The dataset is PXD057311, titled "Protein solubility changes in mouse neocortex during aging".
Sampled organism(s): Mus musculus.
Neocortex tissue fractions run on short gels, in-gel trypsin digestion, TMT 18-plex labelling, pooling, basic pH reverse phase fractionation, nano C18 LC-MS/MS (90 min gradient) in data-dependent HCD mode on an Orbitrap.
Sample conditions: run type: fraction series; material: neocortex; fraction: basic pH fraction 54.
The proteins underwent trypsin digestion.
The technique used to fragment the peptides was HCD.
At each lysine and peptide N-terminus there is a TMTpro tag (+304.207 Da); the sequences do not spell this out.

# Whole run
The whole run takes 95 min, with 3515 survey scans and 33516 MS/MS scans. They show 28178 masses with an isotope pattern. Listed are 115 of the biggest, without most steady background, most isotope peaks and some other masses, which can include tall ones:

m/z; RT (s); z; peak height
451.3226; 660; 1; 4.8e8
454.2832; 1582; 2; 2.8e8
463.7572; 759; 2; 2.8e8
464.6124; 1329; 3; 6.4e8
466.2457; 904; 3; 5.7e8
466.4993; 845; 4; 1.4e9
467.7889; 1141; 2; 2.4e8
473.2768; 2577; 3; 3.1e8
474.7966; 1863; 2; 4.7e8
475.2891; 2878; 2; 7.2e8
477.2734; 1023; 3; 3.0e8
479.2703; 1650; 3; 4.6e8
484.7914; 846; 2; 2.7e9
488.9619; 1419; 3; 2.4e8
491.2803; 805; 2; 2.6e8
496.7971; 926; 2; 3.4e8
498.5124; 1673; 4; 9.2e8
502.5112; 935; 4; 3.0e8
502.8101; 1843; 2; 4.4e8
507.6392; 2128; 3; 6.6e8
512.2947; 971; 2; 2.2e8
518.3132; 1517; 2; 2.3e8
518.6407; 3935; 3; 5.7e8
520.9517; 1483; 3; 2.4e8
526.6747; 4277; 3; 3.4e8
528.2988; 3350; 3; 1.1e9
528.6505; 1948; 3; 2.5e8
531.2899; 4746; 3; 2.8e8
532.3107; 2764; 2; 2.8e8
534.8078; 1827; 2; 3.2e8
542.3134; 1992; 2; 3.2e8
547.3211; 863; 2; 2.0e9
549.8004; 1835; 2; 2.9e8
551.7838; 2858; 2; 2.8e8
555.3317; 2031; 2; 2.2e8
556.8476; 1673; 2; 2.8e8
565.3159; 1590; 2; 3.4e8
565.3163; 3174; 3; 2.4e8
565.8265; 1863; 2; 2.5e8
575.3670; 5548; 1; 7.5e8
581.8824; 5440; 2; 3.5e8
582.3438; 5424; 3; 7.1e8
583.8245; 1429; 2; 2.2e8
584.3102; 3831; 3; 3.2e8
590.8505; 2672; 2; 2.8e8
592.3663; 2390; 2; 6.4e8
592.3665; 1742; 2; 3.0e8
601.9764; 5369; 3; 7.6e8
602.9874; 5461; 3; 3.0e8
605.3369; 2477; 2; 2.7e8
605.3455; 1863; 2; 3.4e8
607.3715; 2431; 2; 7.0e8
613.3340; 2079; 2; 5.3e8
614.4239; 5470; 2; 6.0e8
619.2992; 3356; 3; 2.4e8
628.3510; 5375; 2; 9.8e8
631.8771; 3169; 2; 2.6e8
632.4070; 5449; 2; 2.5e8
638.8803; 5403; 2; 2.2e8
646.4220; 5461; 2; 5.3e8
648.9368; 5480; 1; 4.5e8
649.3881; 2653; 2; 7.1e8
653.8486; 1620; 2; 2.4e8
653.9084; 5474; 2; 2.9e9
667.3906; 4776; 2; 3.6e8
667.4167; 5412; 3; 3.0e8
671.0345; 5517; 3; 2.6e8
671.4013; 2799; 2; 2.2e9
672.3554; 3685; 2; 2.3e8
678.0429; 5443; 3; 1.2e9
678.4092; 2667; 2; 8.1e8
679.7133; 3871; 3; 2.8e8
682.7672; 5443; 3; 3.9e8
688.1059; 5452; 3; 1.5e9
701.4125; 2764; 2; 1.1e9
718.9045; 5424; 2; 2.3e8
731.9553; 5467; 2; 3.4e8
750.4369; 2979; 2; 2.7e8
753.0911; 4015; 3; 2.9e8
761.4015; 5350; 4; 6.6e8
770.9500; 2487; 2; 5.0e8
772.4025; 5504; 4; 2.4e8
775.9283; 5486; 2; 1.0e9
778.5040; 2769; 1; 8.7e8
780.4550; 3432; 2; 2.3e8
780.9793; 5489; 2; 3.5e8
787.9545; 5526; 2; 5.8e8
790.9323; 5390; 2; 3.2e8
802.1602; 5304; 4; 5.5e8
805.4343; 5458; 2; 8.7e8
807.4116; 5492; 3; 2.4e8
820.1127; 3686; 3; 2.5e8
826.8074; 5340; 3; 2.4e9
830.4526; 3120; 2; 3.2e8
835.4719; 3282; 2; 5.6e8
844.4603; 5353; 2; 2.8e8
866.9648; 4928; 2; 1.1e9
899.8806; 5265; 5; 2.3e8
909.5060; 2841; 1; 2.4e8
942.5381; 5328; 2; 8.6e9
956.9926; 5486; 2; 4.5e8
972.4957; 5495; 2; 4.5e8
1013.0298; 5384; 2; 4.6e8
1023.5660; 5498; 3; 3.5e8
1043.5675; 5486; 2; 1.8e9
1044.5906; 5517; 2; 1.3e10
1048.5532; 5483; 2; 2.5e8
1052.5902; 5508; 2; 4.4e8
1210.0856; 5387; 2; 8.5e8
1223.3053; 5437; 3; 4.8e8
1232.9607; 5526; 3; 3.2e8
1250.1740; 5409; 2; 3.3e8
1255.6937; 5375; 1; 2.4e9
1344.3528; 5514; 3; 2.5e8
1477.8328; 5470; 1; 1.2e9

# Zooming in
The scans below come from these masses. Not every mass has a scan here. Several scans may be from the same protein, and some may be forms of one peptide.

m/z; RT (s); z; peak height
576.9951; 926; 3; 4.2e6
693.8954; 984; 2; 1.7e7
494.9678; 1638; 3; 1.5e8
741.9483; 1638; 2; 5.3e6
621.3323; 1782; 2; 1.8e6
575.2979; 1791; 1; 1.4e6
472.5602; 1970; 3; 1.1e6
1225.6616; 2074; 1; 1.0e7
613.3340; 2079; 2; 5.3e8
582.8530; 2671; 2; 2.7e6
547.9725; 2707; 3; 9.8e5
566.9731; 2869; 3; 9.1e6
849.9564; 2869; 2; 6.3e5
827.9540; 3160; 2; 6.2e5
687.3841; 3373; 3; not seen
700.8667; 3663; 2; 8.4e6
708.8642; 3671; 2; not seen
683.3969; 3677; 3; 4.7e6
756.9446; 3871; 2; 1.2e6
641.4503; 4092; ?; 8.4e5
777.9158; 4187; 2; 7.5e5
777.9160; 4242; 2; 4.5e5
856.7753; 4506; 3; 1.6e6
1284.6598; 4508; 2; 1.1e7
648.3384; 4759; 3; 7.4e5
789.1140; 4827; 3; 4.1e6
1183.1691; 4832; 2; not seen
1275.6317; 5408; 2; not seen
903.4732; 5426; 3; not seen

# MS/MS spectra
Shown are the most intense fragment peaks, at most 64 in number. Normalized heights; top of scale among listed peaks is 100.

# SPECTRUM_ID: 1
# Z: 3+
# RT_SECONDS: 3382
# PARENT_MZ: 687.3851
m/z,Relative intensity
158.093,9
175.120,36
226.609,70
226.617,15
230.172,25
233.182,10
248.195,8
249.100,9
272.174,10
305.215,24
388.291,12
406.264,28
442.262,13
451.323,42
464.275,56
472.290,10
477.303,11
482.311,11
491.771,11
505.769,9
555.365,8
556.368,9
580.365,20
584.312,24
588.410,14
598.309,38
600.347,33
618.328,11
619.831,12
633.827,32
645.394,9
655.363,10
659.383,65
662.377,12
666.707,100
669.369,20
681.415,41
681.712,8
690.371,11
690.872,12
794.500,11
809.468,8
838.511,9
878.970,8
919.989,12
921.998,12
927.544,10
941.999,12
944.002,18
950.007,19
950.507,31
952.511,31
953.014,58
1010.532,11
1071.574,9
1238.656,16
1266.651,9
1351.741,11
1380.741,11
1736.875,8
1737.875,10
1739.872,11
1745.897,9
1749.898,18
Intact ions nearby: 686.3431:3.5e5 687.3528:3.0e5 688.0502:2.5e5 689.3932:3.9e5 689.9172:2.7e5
Top candidate: GRYEAEGQALTEK (high, 99%)
Protein: Protein bicaudal D homolog 2 (Bicd2, Q921C5)
Peak annotations:
451.323,y1
580.365,y2
681.415,y3
794.500,y4
1010.532,b6
505.769,b6 2+
598.309,b8 2+
1266.651,b9
633.827,b9 2+
690.371,b10 2+
1238.656,a9
681.712,p-NH3 3+
305.215,tag ion
690.872,b10 2+ M+1

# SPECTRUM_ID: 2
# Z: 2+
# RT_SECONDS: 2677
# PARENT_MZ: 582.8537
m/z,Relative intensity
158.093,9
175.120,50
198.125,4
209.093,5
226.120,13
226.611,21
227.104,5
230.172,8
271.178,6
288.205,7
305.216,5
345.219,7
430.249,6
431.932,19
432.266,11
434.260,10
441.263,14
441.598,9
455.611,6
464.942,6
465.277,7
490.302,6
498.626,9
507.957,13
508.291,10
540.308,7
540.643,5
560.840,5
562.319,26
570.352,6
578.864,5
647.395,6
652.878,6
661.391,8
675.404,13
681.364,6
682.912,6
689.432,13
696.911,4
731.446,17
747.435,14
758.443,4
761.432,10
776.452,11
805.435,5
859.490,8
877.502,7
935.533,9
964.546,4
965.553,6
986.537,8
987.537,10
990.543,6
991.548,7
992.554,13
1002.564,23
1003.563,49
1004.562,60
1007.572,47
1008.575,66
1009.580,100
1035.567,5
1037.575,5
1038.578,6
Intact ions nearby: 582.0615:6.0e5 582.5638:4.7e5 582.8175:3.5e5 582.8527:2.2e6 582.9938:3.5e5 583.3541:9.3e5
Top candidate: EQITTLR (high, 99%)
Protein: Protein bicaudal D homolog 2 (Bicd2, Q921C5)
Peak annotations:
175.120,y1
288.205,y2
490.302,y4
731.446,y6
434.260,b1
562.319,b2
675.404,b3
776.452,b4
877.502,b5
158.093,y1-NH3
271.178,y2-NH3
758.443,b4-H2O
859.490,b5-H2O
305.216,tag ion

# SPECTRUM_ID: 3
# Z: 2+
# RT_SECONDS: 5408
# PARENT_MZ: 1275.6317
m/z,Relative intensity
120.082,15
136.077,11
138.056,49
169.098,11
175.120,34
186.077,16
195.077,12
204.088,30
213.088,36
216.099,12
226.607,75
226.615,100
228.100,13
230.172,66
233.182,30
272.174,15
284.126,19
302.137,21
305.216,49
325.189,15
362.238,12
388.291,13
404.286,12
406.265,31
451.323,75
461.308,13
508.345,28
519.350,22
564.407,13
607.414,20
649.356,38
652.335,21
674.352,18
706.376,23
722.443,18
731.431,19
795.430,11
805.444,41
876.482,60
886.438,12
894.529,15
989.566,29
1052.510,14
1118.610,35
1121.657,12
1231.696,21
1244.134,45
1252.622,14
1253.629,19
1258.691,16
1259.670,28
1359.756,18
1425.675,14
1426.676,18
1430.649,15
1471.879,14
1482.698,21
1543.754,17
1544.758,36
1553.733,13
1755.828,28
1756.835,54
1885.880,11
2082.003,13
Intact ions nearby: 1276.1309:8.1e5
Top candidate: TLM(ox)EPDQYSLGSYAPVSESR (fairly high, 90%)
Protein: Rap guanine nucleotide exchange factor 2 (Rapgef2, Q8CHG7)
Peak annotations:
175.120,y1
674.352,y6
1052.510,y10
1252.622,y12
1543.754,y14
1755.828,y16
406.265,b1
519.350,b2
795.430,b4
731.431,b4-CH4SO
136.077,imm. Y
305.216,tag ion
1253.629,y12 M+1
1756.835,y16 M+1
Likely also present: MTDSFTEQADQVTADVGK (2+, m/z 1276.16): y1 451.323, y2 508.345, y3 607.414, b3 652.335, y4 722.443, b5 886.438, y6 894.529, y8 1121.657, b10 1430.649

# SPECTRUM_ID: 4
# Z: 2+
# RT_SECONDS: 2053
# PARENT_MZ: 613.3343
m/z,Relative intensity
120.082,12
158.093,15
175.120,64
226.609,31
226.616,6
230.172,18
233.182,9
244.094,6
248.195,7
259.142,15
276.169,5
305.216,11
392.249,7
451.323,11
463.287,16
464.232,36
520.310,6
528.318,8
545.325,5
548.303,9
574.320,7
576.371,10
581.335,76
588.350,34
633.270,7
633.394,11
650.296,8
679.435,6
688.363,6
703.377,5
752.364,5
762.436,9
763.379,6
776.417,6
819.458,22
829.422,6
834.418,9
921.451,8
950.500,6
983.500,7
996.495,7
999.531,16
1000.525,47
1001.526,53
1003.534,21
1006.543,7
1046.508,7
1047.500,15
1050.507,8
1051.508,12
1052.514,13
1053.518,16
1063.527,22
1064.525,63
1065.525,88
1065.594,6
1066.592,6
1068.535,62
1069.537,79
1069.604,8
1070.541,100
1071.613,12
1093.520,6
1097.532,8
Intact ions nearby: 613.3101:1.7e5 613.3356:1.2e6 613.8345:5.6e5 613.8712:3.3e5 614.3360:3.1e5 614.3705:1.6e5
Top candidate: SAIGEGMTR (high, 99%)
Protein: V-type proton ATPase subunit B, brain isoform (Atp6v1b2, P62814) (or a close relative)
Peak annotations:
175.120,y1
276.169,y2
464.232,y4
650.296,y6
763.379,y7
834.418,y8
392.249,b1
463.287,b2
576.371,b3
633.394,b4
762.436,b5
819.458,b6
950.500,b7
158.093,y1-NH3
259.142,y2-NH3
633.270,y6-NH3
305.216,tag ion

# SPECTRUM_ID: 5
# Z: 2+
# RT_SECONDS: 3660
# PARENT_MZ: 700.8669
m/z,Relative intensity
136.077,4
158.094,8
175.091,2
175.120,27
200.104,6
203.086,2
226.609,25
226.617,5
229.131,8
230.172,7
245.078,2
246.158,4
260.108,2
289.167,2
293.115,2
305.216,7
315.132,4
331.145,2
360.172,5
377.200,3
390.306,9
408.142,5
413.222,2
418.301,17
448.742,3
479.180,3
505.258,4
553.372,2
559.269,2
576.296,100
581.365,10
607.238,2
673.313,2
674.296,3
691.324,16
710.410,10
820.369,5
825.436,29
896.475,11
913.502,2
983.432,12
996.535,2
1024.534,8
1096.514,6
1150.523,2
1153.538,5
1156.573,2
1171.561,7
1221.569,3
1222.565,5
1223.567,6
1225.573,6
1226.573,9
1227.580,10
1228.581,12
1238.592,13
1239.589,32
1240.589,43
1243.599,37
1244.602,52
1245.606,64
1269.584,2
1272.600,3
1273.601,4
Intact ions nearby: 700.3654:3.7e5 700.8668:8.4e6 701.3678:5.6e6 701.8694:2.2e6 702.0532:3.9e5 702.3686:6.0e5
Top candidate: LYEDAQMAR (high, 99%)
Protein: Rap guanine nucleotide exchange factor 2 (Rapgef2, Q8CHG7)
Peak annotations:
175.120,y1
246.158,y2
377.200,y3
505.258,y4
576.296,y5
691.324,y6
820.369,y7
983.432,y8
418.301,b1
581.365,b2
710.410,b3
825.436,b4
896.475,b5
1024.534,b6
158.094,y1-NH3
229.131,y2-NH3
360.172,y3-NH3
559.269,y5-NH3
673.313,y6-H2O
674.296,y6-NH3
390.306,a1
553.372,a2
996.535,a6
175.091,internal MA-CO
200.104,internal AQ
203.086,internal MA
245.078,internal ED
260.108,internal QM
293.115,internal YE
315.132,internal DAQ
331.145,internal AQM
408.142,internal YED
479.180,internal YEDA
136.077,imm. Y
305.216,tag ion

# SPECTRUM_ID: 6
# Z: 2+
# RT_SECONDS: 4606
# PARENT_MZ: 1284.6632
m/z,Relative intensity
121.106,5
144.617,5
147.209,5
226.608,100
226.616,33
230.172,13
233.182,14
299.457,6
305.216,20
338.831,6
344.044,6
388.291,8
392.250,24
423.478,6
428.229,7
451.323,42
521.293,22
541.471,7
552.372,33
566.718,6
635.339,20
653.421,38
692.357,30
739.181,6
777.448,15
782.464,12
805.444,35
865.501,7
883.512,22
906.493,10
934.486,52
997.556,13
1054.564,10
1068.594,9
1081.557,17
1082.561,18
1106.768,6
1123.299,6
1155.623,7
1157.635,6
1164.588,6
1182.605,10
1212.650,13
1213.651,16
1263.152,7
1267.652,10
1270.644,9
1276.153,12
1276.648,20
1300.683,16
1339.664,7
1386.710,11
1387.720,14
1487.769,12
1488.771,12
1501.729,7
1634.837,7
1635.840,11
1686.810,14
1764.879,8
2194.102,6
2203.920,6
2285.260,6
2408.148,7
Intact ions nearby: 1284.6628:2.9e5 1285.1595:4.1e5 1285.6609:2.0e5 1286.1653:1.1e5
Top candidate: SENGLEFTSSGSANTETTK (high, 99%)
Protein: Non-selective voltage-gated ion channel VDAC1 (Vdac1, Q60932)
Peak annotations:
451.323,y1
552.372,y2
653.421,y3
782.464,y4
883.512,y5
997.556,y6
1068.594,y7
1155.623,y8
1212.650,y9
1386.710,y11
1487.769,y12
1634.837,y13
392.250,b1
521.293,b2
635.339,b3
692.357,b4
805.444,b5
934.486,b6
1081.557,b7
1182.605,b8
865.501,y5-H2O
1164.588,b8-H2O
777.448,a5
906.493,a6
1276.153,p-NH3 2+
305.216,tag ion
1082.561,b7 M+1
1213.651,y9 M+1
1276.648,p-NH3 2+ M+1
1387.720,y11 M+1
1488.771,y12 M+1
1635.840,y13 M+1

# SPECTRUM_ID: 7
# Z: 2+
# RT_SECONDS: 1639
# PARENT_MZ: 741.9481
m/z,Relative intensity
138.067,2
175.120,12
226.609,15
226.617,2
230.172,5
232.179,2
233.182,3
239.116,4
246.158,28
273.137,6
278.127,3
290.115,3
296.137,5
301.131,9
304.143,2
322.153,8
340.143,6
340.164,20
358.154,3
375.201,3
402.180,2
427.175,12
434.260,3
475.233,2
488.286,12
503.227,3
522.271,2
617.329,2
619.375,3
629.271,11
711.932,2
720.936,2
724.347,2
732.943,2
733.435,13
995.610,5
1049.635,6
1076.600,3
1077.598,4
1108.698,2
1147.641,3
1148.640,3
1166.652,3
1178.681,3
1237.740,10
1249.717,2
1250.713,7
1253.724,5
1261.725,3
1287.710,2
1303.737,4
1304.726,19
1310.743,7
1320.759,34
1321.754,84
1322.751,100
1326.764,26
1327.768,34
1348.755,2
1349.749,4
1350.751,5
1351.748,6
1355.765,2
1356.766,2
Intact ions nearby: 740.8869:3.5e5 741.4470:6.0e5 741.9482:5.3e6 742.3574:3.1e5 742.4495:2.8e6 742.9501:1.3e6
Top candidate: EKELEAR (high, 99%)
Protein: Flotillin-1 (Flot1, O08917)
Peak annotations:
175.120,y1
246.158,y2
375.201,y3
488.286,y4
617.329,y5
1049.635,y6
434.260,b1
995.610,b3
1108.698,b4
1237.740,b5
619.375,b5 2+
732.943,p-H2O 2+
733.435,p-NH3 2+

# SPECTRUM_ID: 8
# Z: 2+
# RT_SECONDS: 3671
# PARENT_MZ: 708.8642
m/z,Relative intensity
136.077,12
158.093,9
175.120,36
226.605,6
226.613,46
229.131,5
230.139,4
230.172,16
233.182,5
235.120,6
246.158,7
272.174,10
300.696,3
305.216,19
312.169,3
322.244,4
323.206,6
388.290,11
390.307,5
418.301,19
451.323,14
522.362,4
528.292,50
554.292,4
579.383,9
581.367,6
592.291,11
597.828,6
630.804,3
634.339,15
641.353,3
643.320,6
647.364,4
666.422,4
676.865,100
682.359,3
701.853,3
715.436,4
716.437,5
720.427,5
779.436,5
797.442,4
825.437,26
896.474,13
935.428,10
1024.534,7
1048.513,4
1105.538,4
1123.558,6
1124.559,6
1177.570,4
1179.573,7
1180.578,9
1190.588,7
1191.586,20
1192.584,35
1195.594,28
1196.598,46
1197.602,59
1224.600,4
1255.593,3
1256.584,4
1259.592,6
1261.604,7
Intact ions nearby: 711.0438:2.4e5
Relative to scan 5, the neutral mass is about 15.99 Da heavier. Recurring here: scan 5's b1, b2, b4, b5, b6, y1 and y2. Moved by the same mass: that scan's y5 to 592.291.
Top candidate: LYEDAQM(ox)AR (high, 99%)
Protein: Rap guanine nucleotide exchange factor 2 (Rapgef2, Q8CHG7)
Peak annotations:
175.120,y1
246.158,y2
592.291,y5
418.301,b1
581.367,b2
825.437,b4
896.474,b5
1024.534,b6
158.093,y1-NH3
229.131,y2-NH3
528.292,y5-CH4SO
643.320,y6-CH4SO
935.428,y8-CH4SO
1224.600,b8-H2O
390.307,a1
797.442,a4
676.865,p-CH4SO 2+
136.077,imm. Y
305.216,tag ion

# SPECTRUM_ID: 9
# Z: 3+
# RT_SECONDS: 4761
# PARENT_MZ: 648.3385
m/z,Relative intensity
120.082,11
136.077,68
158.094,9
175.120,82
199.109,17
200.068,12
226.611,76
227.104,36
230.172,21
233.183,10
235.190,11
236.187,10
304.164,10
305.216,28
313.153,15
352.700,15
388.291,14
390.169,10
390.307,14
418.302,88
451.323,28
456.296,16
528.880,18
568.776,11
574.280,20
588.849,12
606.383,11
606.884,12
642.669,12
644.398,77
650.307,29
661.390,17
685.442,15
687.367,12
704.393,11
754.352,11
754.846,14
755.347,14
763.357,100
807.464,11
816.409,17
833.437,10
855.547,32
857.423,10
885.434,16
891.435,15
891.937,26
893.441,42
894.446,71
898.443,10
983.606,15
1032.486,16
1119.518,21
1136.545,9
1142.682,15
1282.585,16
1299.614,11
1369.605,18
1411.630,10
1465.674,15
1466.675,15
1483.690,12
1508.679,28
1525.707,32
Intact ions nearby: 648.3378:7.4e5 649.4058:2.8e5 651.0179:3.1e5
Top candidate: LPEYSSEEIMRER (high, 99%)
Protein: E3 ubiquitin-protein ligase HECTD1 (Hectd1, Q69ZR2)
Peak annotations:
175.120,y1
304.164,y2
704.393,y5
352.700,y5 2+
833.437,y6
1136.545,y9
568.776,y9 2+
1299.614,y10
650.307,y10 2+
1525.707,y12
763.357,y12 2+
418.302,b1
644.398,b3
807.464,b4
158.094,y1-NH3
574.280,y4-NH3
687.367,y5-NH3
816.409,y6-NH3
1032.486,y8-NH3
1119.518,y9-NH3
1282.585,y10-NH3
1411.630,y11-NH3
1508.679,y12-NH3
754.352,y12-H2O 2+
754.846,y12-NH3 2+
390.307,a1
642.669,p-NH3 3+
199.109,internal PE-CO
227.104,internal PE
390.169,internal PEY
136.077,imm. Y
305.216,tag ion
755.347,y12-NH3 2+ M+1

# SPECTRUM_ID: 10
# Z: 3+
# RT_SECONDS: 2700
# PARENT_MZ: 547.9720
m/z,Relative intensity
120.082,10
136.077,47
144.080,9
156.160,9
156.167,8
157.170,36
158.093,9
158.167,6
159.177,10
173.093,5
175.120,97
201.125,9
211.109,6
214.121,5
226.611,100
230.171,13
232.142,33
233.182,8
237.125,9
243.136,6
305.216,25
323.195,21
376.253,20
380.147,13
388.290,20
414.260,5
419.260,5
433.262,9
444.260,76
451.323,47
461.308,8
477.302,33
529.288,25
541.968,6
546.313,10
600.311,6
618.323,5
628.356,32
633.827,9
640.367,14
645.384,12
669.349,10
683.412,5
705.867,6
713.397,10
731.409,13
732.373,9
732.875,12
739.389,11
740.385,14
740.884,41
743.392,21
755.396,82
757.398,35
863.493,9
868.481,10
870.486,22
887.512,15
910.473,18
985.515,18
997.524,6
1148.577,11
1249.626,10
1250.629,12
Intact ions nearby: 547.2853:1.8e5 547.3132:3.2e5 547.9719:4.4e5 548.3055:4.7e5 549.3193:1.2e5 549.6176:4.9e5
Top candidate: ATYDIEVNTRR (high, 99%)
Protein: Flotillin-1 (Flot1, O08917)
Peak annotations:
175.120,y1
546.313,y4
645.384,y5
323.195,y5 2+
887.512,y7
444.260,y7 2+
633.827,y10 2+
376.253,b1
477.302,b2
640.367,b3
755.396,b4
868.481,b5
997.524,b6
158.093,y1-NH3
414.260,y3-H2O
529.288,y4-NH3
628.356,y5-NH3
757.398,y6-NH3
870.486,y7-NH3
985.515,y8-NH3
1148.577,y9-NH3
1249.626,y10-NH3
541.968,p-H2O 3+
214.121,internal VN
243.136,internal IE
380.147,internal TYD
136.077,imm. Y
305.216,tag ion
1250.629,y10-NH3 M+1

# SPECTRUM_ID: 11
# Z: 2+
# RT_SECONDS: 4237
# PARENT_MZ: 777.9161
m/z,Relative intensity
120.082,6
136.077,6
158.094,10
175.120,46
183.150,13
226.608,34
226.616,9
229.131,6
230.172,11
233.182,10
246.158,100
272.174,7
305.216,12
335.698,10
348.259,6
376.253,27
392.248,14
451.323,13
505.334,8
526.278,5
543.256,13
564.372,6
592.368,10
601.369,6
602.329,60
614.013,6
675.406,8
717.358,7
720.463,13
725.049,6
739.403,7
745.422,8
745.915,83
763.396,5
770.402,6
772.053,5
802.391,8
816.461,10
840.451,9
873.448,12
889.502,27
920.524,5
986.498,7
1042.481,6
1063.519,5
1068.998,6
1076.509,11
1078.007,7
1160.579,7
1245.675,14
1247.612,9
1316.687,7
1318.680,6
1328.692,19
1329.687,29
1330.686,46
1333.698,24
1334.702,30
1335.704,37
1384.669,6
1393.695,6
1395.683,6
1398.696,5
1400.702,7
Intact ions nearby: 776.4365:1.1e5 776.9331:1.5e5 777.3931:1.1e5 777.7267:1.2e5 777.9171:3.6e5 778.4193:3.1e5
Top candidate: SLSM(ox)VDLQDAR (high, 99%)
Protein: Disabled homolog 2-interacting protein (Dab2ip, Q3UHC7)
Peak annotations:
175.120,y1
246.158,y2
602.329,y5
717.358,y6
392.248,b1
505.334,b2
592.368,b3
739.403,b4
158.094,y1-NH3
229.131,y2-NH3
986.498,y9-CH4SO
675.406,b4-CH4SO
889.502,b6-CH4SO
1245.675,b9-CH4SO
564.372,a3
745.915,p-CH4SO 2+
305.216,tag ion

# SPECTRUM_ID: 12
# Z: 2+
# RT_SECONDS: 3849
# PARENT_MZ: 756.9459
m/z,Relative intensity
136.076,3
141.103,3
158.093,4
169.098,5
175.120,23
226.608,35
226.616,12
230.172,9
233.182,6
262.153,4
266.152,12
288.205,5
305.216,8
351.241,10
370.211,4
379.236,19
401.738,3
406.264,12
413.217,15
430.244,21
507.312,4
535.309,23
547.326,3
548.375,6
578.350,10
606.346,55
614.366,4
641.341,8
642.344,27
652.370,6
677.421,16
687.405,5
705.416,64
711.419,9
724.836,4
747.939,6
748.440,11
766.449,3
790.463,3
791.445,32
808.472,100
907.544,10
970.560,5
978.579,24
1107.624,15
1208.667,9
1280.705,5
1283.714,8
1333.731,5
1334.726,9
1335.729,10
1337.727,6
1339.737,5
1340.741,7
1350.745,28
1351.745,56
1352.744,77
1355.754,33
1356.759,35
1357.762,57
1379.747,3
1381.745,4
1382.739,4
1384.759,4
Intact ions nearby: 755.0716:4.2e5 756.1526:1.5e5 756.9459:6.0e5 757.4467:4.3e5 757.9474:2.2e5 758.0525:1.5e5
Top candidate: TEAVPPALPASR (high, 99%)
Protein: Pannexin-2 (Panx2, Q6IMP4)
Peak annotations:
175.120,y1
262.153,y2
430.244,y4
614.366,y6
711.419,y7
808.472,y8
907.544,y9
978.579,y10
1107.624,y11
406.264,b1
535.309,b2
606.346,b3
705.416,b4
970.560,b7
158.093,y1-NH3
413.217,y4-NH3
790.463,y8-H2O
791.445,y8-NH3
687.405,b4-H2O
507.312,a2
578.350,a3
677.421,a4
747.939,p-H2O 2+
141.103,internal PA-CO
169.098,internal PA
266.152,internal PPA
379.236,internal PPAL
547.326,internal PPALPA
305.216,tag ion
748.440,p-H2O 2+ M+1

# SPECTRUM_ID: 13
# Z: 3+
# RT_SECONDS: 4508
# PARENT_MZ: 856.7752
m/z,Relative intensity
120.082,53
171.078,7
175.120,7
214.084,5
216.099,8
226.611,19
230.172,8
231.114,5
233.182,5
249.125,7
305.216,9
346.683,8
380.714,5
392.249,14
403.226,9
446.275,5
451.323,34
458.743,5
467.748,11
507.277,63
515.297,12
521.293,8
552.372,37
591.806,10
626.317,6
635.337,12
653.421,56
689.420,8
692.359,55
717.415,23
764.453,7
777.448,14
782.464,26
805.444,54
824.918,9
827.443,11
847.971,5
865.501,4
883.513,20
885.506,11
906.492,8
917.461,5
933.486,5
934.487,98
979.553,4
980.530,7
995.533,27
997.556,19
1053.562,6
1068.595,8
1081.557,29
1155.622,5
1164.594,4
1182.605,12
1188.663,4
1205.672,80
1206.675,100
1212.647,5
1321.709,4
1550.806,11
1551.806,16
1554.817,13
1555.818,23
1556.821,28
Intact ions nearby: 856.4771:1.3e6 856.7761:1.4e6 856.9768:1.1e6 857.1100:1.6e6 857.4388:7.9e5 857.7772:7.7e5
Same neutral mass as scan 6, at another charge, but 2 min earlier. Recurring here: that scan's y2, y3, y4, y5, y6, y7, y8 and y9.
Top candidate: SENGLEFTSSGSANTETTK (high, 99%)
Protein: Non-selective voltage-gated ion channel VDAC1 (Vdac1, Q60932)
Peak annotations:
451.323,y1
552.372,y2
653.421,y3
782.464,y4
883.513,y5
997.556,y6
1068.595,y7
1155.622,y8
1212.647,y9
392.249,b1
521.293,b2
635.337,b3
692.359,b4
805.444,b5
934.487,b6
1081.557,b7
1182.605,b8
764.453,y4-H2O
865.501,y5-H2O
979.553,y6-H2O
980.530,y6-NH3
917.461,b6-NH3
1164.594,b8-H2O
777.448,a5
906.492,a6
1053.562,a7
216.099,internal NT
231.114,internal FT-H2O
249.125,internal FT
120.082,imm. F
305.216,tag ion

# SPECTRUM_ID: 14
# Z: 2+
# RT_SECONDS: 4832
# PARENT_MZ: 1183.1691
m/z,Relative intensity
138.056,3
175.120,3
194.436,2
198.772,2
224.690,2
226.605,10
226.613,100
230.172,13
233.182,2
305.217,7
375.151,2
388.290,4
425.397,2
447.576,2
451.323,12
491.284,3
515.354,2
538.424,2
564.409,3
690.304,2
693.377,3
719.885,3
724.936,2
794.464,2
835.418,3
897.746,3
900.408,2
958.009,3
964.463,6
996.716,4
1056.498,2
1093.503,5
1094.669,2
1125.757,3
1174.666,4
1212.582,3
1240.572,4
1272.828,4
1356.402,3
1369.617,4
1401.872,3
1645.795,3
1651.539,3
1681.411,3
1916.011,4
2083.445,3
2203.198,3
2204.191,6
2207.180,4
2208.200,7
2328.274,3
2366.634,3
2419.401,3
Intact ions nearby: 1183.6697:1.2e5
Top candidate: GETENEEFEKLK (high, 99%)
Protein: Caldesmon 1 (Cald1, E9QA15)
Peak annotations:
451.323,y1
564.409,y2
996.716,y3
1125.757,y4
1272.828,y5
1401.872,y6
491.284,b2
835.418,b5
964.463,b6
1093.503,b7
1240.572,b8
1369.617,b9
958.009,b11 2+
1212.582,a8
305.217,tag ion

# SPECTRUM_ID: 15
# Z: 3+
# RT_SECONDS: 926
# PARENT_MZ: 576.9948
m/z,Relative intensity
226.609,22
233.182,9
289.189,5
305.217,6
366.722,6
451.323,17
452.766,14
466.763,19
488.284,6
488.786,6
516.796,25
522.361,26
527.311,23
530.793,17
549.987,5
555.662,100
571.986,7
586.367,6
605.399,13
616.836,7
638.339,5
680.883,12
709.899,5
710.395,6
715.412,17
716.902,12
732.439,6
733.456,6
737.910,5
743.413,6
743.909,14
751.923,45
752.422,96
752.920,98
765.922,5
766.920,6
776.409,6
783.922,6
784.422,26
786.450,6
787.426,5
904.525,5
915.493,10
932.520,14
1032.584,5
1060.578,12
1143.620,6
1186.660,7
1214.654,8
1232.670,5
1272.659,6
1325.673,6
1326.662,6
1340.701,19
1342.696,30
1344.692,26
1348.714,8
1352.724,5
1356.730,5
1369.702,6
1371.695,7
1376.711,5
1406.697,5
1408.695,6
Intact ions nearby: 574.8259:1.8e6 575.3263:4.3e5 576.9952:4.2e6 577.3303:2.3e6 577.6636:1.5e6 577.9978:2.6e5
Top candidate: ARAEAEQM(ox)AK (high, 99%)
Protein: Flotillin-1 (Flot1, O08917)
Peak annotations:
451.323,y1
522.361,y2
732.439,b4
366.722,b4 2+
932.520,b6
466.763,b6 2+
1060.578,b7
530.793,b7 2+
605.399,y3-CH4SO
733.456,y4-CH4SO
586.367,b3-NH3
715.412,b4-NH3
786.450,b5-NH3
915.493,b6-NH3
1143.620,b8-CH4SO
1214.654,b9-CH4SO
904.525,a6
1032.584,a7
555.662,p-CH4SO 3+
305.217,tag ion

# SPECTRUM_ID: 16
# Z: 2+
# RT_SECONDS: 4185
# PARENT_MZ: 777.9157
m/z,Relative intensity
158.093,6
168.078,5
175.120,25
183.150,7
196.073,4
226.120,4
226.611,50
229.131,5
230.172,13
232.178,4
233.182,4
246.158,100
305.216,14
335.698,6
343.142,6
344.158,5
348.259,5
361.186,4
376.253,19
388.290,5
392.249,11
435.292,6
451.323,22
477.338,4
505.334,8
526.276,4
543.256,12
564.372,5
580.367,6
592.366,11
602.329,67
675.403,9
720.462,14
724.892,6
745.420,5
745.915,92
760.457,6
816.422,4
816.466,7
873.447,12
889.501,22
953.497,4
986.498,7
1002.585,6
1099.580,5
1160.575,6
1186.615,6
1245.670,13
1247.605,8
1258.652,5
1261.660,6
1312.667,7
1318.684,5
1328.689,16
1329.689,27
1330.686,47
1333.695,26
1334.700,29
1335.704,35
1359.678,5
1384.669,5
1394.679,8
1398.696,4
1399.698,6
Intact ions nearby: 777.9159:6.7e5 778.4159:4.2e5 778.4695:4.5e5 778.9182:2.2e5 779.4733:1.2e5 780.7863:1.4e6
The same precursor as scan 11. Shared peaks include that scan's b1, b2, b3, y1, y2 and y5.
Top candidate: SLSM(ox)VDLQDAR (high, 99%)
Protein: Disabled homolog 2-interacting protein (Dab2ip, Q3UHC7)
Peak annotations:
175.120,y1
246.158,y2
361.186,y3
602.329,y5
816.422,y7
392.249,b1
505.334,b2
592.366,b3
953.497,b6
158.093,y1-NH3
229.131,y2-NH3
344.158,y3-NH3
986.498,y9-CH4SO
1099.580,y10-CH4SO
675.403,b4-CH4SO
889.501,b6-CH4SO
1002.585,b7-CH4SO
1245.670,b9-CH4SO
477.338,a2
564.372,a3
745.915,p-CH4SO 2+
305.216,tag ion

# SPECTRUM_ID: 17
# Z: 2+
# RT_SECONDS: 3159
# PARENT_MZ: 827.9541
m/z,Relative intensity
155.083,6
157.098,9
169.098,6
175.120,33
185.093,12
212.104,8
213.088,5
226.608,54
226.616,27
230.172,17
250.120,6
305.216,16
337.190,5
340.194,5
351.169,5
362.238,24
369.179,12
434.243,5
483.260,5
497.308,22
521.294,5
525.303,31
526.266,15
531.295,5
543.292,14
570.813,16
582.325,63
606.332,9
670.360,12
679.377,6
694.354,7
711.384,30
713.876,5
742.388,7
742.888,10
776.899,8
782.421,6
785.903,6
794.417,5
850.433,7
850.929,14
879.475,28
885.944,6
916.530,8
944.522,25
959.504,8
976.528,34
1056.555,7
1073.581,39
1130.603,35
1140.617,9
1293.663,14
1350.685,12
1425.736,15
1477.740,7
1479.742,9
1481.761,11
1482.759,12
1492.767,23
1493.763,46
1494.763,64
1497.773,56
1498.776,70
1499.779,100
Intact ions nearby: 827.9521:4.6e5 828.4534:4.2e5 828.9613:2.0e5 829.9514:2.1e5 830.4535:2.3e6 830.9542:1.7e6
Top candidate: GYGPPPAPAPAAER (high, 99%)
Protein: Microtubule cross-linking factor 2 (Mtcl2, E1U8D0)
Peak annotations:
175.120,y1
543.292,y5
711.384,y7
782.421,y8
879.475,y9
976.528,y10
1073.581,y11
1130.603,y12
1293.663,y13
362.238,b1
525.303,b2
582.325,b3
679.377,b4
944.522,b7
526.266,y5-NH3
694.354,y7-NH3
959.504,y10-NH3
1056.555,y11-NH3
497.308,a2
916.530,a7
337.190,internal PAPA
369.179,internal PAAE
434.243,internal PPAPA
531.295,internal PPPAPA
305.216,tag ion

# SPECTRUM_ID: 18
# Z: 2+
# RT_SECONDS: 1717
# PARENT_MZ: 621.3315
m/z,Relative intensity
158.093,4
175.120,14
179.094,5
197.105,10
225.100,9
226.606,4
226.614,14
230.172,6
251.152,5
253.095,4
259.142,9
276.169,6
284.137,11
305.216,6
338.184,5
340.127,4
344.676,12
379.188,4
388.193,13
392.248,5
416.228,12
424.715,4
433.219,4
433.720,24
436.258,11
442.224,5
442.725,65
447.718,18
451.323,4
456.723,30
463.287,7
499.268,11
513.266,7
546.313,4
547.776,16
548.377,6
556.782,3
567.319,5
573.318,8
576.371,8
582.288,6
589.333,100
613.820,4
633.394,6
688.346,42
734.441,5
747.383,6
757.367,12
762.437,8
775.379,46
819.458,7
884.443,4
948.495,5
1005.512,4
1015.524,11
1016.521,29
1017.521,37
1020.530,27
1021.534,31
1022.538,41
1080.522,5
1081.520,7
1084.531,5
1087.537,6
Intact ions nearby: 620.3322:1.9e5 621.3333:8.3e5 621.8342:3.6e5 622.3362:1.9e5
Compared with scan 4, this peptide measures about 15.99 Da heavier. Recurring here: that scan's b1, b2, b3, b4, b5, b6, y1 and y2.
Top candidate: SAIGEGM(ox)TR (fairly high, 90%)
Protein: V-type proton ATPase subunit B, brain isoform (Atp6v1b2, P62814) (or a close relative)
Peak annotations:
175.120,y1
276.169,y2
392.248,b1
463.287,b2
576.371,b3
633.394,b4
762.437,b5
819.458,b6
158.093,y1-NH3
259.142,y2-NH3
416.228,y4-CH4SO
548.377,a3
734.441,a5
589.333,p-CH4SO 2+
305.216,tag ion

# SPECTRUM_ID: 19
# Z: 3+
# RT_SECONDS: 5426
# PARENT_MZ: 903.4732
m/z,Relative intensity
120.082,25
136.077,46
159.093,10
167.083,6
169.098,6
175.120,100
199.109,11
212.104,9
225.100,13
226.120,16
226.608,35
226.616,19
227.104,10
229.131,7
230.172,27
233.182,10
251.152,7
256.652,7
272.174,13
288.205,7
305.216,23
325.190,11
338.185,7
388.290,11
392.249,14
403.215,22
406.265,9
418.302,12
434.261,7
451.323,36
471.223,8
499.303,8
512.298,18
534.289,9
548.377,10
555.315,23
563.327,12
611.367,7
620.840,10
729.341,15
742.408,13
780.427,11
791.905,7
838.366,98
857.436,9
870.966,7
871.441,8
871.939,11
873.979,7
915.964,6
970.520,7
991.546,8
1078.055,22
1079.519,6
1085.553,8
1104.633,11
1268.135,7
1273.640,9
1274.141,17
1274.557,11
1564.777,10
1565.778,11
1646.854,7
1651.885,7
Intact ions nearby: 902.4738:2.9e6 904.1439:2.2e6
Top candidate: SYPQVTFPEDDEEIVRINPR (fairly high, 90%)
Protein: Sprouty-related, EVH1 domain-containing protein 2 (Spred2, Q924S7)
Peak annotations:
175.120,y1
272.174,y2
499.303,y4
563.327,y9 2+
620.840,y10 2+
392.249,b1
555.315,b2
780.427,b4
1564.777,y13-NH3
325.190,internal PQV
120.082,imm. F
136.077,imm. Y
305.216,tag ion
1565.778,y13-NH3 M+1

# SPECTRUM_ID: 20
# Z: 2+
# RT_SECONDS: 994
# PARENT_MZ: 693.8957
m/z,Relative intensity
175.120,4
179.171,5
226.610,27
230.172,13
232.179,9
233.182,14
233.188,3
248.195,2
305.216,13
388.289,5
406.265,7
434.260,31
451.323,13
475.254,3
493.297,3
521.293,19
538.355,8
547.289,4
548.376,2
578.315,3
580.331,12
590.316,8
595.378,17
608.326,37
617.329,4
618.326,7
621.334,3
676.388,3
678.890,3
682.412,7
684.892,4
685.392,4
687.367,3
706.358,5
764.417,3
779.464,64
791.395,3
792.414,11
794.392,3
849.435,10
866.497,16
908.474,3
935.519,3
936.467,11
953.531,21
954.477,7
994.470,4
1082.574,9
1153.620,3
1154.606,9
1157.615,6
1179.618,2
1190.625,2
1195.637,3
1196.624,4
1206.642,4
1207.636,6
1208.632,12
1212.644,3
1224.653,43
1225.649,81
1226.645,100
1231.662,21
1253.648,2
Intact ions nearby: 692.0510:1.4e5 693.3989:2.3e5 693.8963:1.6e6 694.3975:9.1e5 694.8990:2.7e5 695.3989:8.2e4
Top candidate: ESSPSGSK (high, 99%)
Protein: MICOS complex subunit Mic19 (Chchd3, Q9CRB9)
Peak annotations:
451.323,y1
538.355,y2
595.378,y3
682.412,y4
779.464,y5
866.497,y6
953.531,y7
434.260,b1
521.293,b2
608.326,b3
792.414,b5
849.435,b6
936.467,b7
935.519,y7-H2O
590.316,b3-H2O
687.367,b4-H2O
406.265,a1
493.297,a2
580.331,a3
764.417,a5
908.474,a7
684.892,p-H2O 2+
305.216,tag ion
685.392,p-H2O 2+ M+1

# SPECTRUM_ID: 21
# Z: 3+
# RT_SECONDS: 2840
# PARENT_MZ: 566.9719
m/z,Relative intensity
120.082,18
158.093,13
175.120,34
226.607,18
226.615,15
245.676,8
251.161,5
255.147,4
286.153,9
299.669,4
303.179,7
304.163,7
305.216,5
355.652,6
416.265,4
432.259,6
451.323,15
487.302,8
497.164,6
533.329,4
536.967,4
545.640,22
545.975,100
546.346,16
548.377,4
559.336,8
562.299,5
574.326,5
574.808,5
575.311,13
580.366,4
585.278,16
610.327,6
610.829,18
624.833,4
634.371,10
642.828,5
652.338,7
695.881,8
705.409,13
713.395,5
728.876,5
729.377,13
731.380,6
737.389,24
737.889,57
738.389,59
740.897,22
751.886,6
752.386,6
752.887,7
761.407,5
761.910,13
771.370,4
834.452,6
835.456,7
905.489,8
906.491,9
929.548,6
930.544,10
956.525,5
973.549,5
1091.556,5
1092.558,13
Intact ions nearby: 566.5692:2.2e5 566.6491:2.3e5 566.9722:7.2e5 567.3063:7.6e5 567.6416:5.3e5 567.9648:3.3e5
Top candidate: M(ox)RGEAEAFAIGAR (high, 99%)
Protein: Flotillin-1 (Flot1, O08917)
Peak annotations:
175.120,y1
303.179,y3
416.265,y4
487.302,y5
634.371,y6
705.409,y7
834.452,y8
905.489,y9
1091.556,y11
158.093,y1-NH3
286.153,y3-NH3
545.640,p-CH4SO 3+
120.082,imm. F
305.216,tag ion
906.491,y9 M+1

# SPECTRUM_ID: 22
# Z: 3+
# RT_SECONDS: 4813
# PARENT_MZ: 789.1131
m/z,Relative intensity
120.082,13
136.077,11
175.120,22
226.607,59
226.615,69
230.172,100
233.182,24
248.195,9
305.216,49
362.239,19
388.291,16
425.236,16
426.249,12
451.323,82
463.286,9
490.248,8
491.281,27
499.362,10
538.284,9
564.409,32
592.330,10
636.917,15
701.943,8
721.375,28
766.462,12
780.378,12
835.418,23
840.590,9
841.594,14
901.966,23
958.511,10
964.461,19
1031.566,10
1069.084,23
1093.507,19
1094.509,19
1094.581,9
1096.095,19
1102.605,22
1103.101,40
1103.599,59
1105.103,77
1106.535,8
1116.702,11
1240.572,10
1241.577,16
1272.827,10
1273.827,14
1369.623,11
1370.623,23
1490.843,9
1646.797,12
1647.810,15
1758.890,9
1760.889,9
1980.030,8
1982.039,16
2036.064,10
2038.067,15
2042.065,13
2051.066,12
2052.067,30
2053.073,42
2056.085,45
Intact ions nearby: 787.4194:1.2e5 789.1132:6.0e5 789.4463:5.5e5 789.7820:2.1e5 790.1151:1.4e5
Same neutral mass as scan 14, in a different charge state and at about the same time. Shared peaks include that scan's b5, b6, b7, b8, b9, y1, y2 and y5.
Top candidate: GETENEEFEKLK (high, 99%)
Protein: Caldesmon 1 (Cald1, E9QA15)
Peak annotations:
451.323,y1
564.409,y2
1272.827,y5
636.917,y5 2+
362.239,b1
491.281,b2
592.330,b3
721.375,b4
835.418,b5
964.461,b6
1093.507,b7
1240.572,b8
1369.623,b9
463.286,a2
120.082,imm. F
305.216,tag ion
1094.509,b7 M+1
1273.827,y5 M+1

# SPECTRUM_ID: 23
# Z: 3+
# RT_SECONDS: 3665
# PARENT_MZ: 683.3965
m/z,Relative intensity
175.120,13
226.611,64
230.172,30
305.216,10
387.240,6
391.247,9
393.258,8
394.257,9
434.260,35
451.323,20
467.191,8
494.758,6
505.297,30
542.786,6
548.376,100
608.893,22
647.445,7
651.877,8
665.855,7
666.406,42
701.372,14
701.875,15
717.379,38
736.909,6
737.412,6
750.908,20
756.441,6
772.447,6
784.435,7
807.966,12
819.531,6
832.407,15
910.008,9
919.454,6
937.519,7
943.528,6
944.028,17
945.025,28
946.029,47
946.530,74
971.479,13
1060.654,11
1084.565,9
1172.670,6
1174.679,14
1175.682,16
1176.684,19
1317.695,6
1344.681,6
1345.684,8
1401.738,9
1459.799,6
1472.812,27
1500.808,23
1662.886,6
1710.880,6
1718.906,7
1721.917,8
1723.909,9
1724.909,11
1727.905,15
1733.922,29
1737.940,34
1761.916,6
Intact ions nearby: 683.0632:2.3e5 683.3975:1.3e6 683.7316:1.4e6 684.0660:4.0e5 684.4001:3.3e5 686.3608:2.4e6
Top candidate: EAPDDRLQTAVPK (high, 99%)
Protein: Caldesmon 1 (Cald1, E9QA15)
Peak annotations:
451.323,y1
548.376,y2
647.445,y3
819.531,y5
608.893,y8 2+
666.406,y9 2+
772.447,y11 2+
807.966,y12 2+
434.260,b1
505.297,b2
717.379,b4
832.407,b5
494.758,b6 2+
665.855,b9 2+
1401.738,b10
701.372,b10 2+
1500.808,b11
750.908,b11 2+
971.479,b6-NH3
1084.565,b7-NH3
542.786,b7-NH3 2+
1472.812,a11
305.216,tag ion
701.875,b10 2+ M+1

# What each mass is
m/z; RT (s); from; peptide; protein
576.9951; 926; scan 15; ARAEAEQM(ox)AK; Flot1
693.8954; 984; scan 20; ESSPSGSK; Chchd3
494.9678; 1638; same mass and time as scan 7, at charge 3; EKELEAR; Flot1
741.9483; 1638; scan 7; EKELEAR; Flot1
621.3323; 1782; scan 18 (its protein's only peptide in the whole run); SAIGEGM(ox)TR; Atp6v1b2 (or a close relative) (rests on one peptide)
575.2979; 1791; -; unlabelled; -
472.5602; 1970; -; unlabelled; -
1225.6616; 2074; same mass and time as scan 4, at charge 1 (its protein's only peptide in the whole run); SAIGEGMTR; Atp6v1b2 (or a close relative) (rests on one peptide)
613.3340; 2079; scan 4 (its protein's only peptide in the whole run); SAIGEGMTR; Atp6v1b2 (or a close relative) (rests on one peptide)
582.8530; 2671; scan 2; EQITTLR; Bicd2
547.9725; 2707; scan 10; ATYDIEVNTRR; Flot1
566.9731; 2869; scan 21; M(ox)RGEAEAFAIGAR; Flot1
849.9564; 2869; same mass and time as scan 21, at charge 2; M(ox)RGEAEAFAIGAR; Flot1
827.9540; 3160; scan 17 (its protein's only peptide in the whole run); GYGPPPAPAPAAER; Mtcl2 (rests on one peptide)
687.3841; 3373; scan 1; GRYEAEGQALTEK; Bicd2
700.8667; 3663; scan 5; LYEDAQMAR; Rapgef2
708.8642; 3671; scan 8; LYEDAQM(ox)AR; Rapgef2
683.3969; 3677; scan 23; EAPDDRLQTAVPK; Cald1
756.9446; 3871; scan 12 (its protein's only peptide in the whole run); TEAVPPALPASR; Panx2 (rests on one peptide)
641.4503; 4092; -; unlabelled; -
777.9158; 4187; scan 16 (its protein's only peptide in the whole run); SLSM(ox)VDLQDAR; Dab2ip (rests on one peptide)
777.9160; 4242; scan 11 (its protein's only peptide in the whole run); SLSM(ox)VDLQDAR; Dab2ip (rests on one peptide)
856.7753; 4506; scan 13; SENGLEFTSSGSANTETTK; Vdac1
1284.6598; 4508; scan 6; SENGLEFTSSGSANTETTK; Vdac1
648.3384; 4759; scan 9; LPEYSSEEIMRER; Hectd1
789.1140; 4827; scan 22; GETENEEFEKLK; Cald1
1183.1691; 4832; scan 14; GETENEEFEKLK; Cald1
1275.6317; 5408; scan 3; TLM(ox)EPDQYSLGSYAPVSESR; Rapgef2
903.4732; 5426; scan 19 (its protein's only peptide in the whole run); SYPQVTFPEDDEEIVRINPR; Spred2 (rests on one peptide)

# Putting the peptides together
- Scans 1 and 2: 2 peptides of Protein bicaudal D homolog 2 (Bicd2, Q921C5). These scans cover residues 474-486 and 684-690 of its 820 residues.
- Scans 3, 5 and 8: 2 peptides of Rap guanine nucleotide exchange factor 2 (Rapgef2, Q8CHG7). These scans cover residues 967-975 and 1192-1211 of its 1496 residues.
- Scans 7, 10, 15 and 21: 4 peptides of Flotillin-1 (Flot1, O08917). These scans cover residues 221-231, 276-282 and 318-340 of its 428 residues.
- Scans 14, 22 and 23: 2 peptides of Caldesmon 1 (Cald1, E9QA15). These scans cover residues 399-411 and 520-531 of its 768 residues.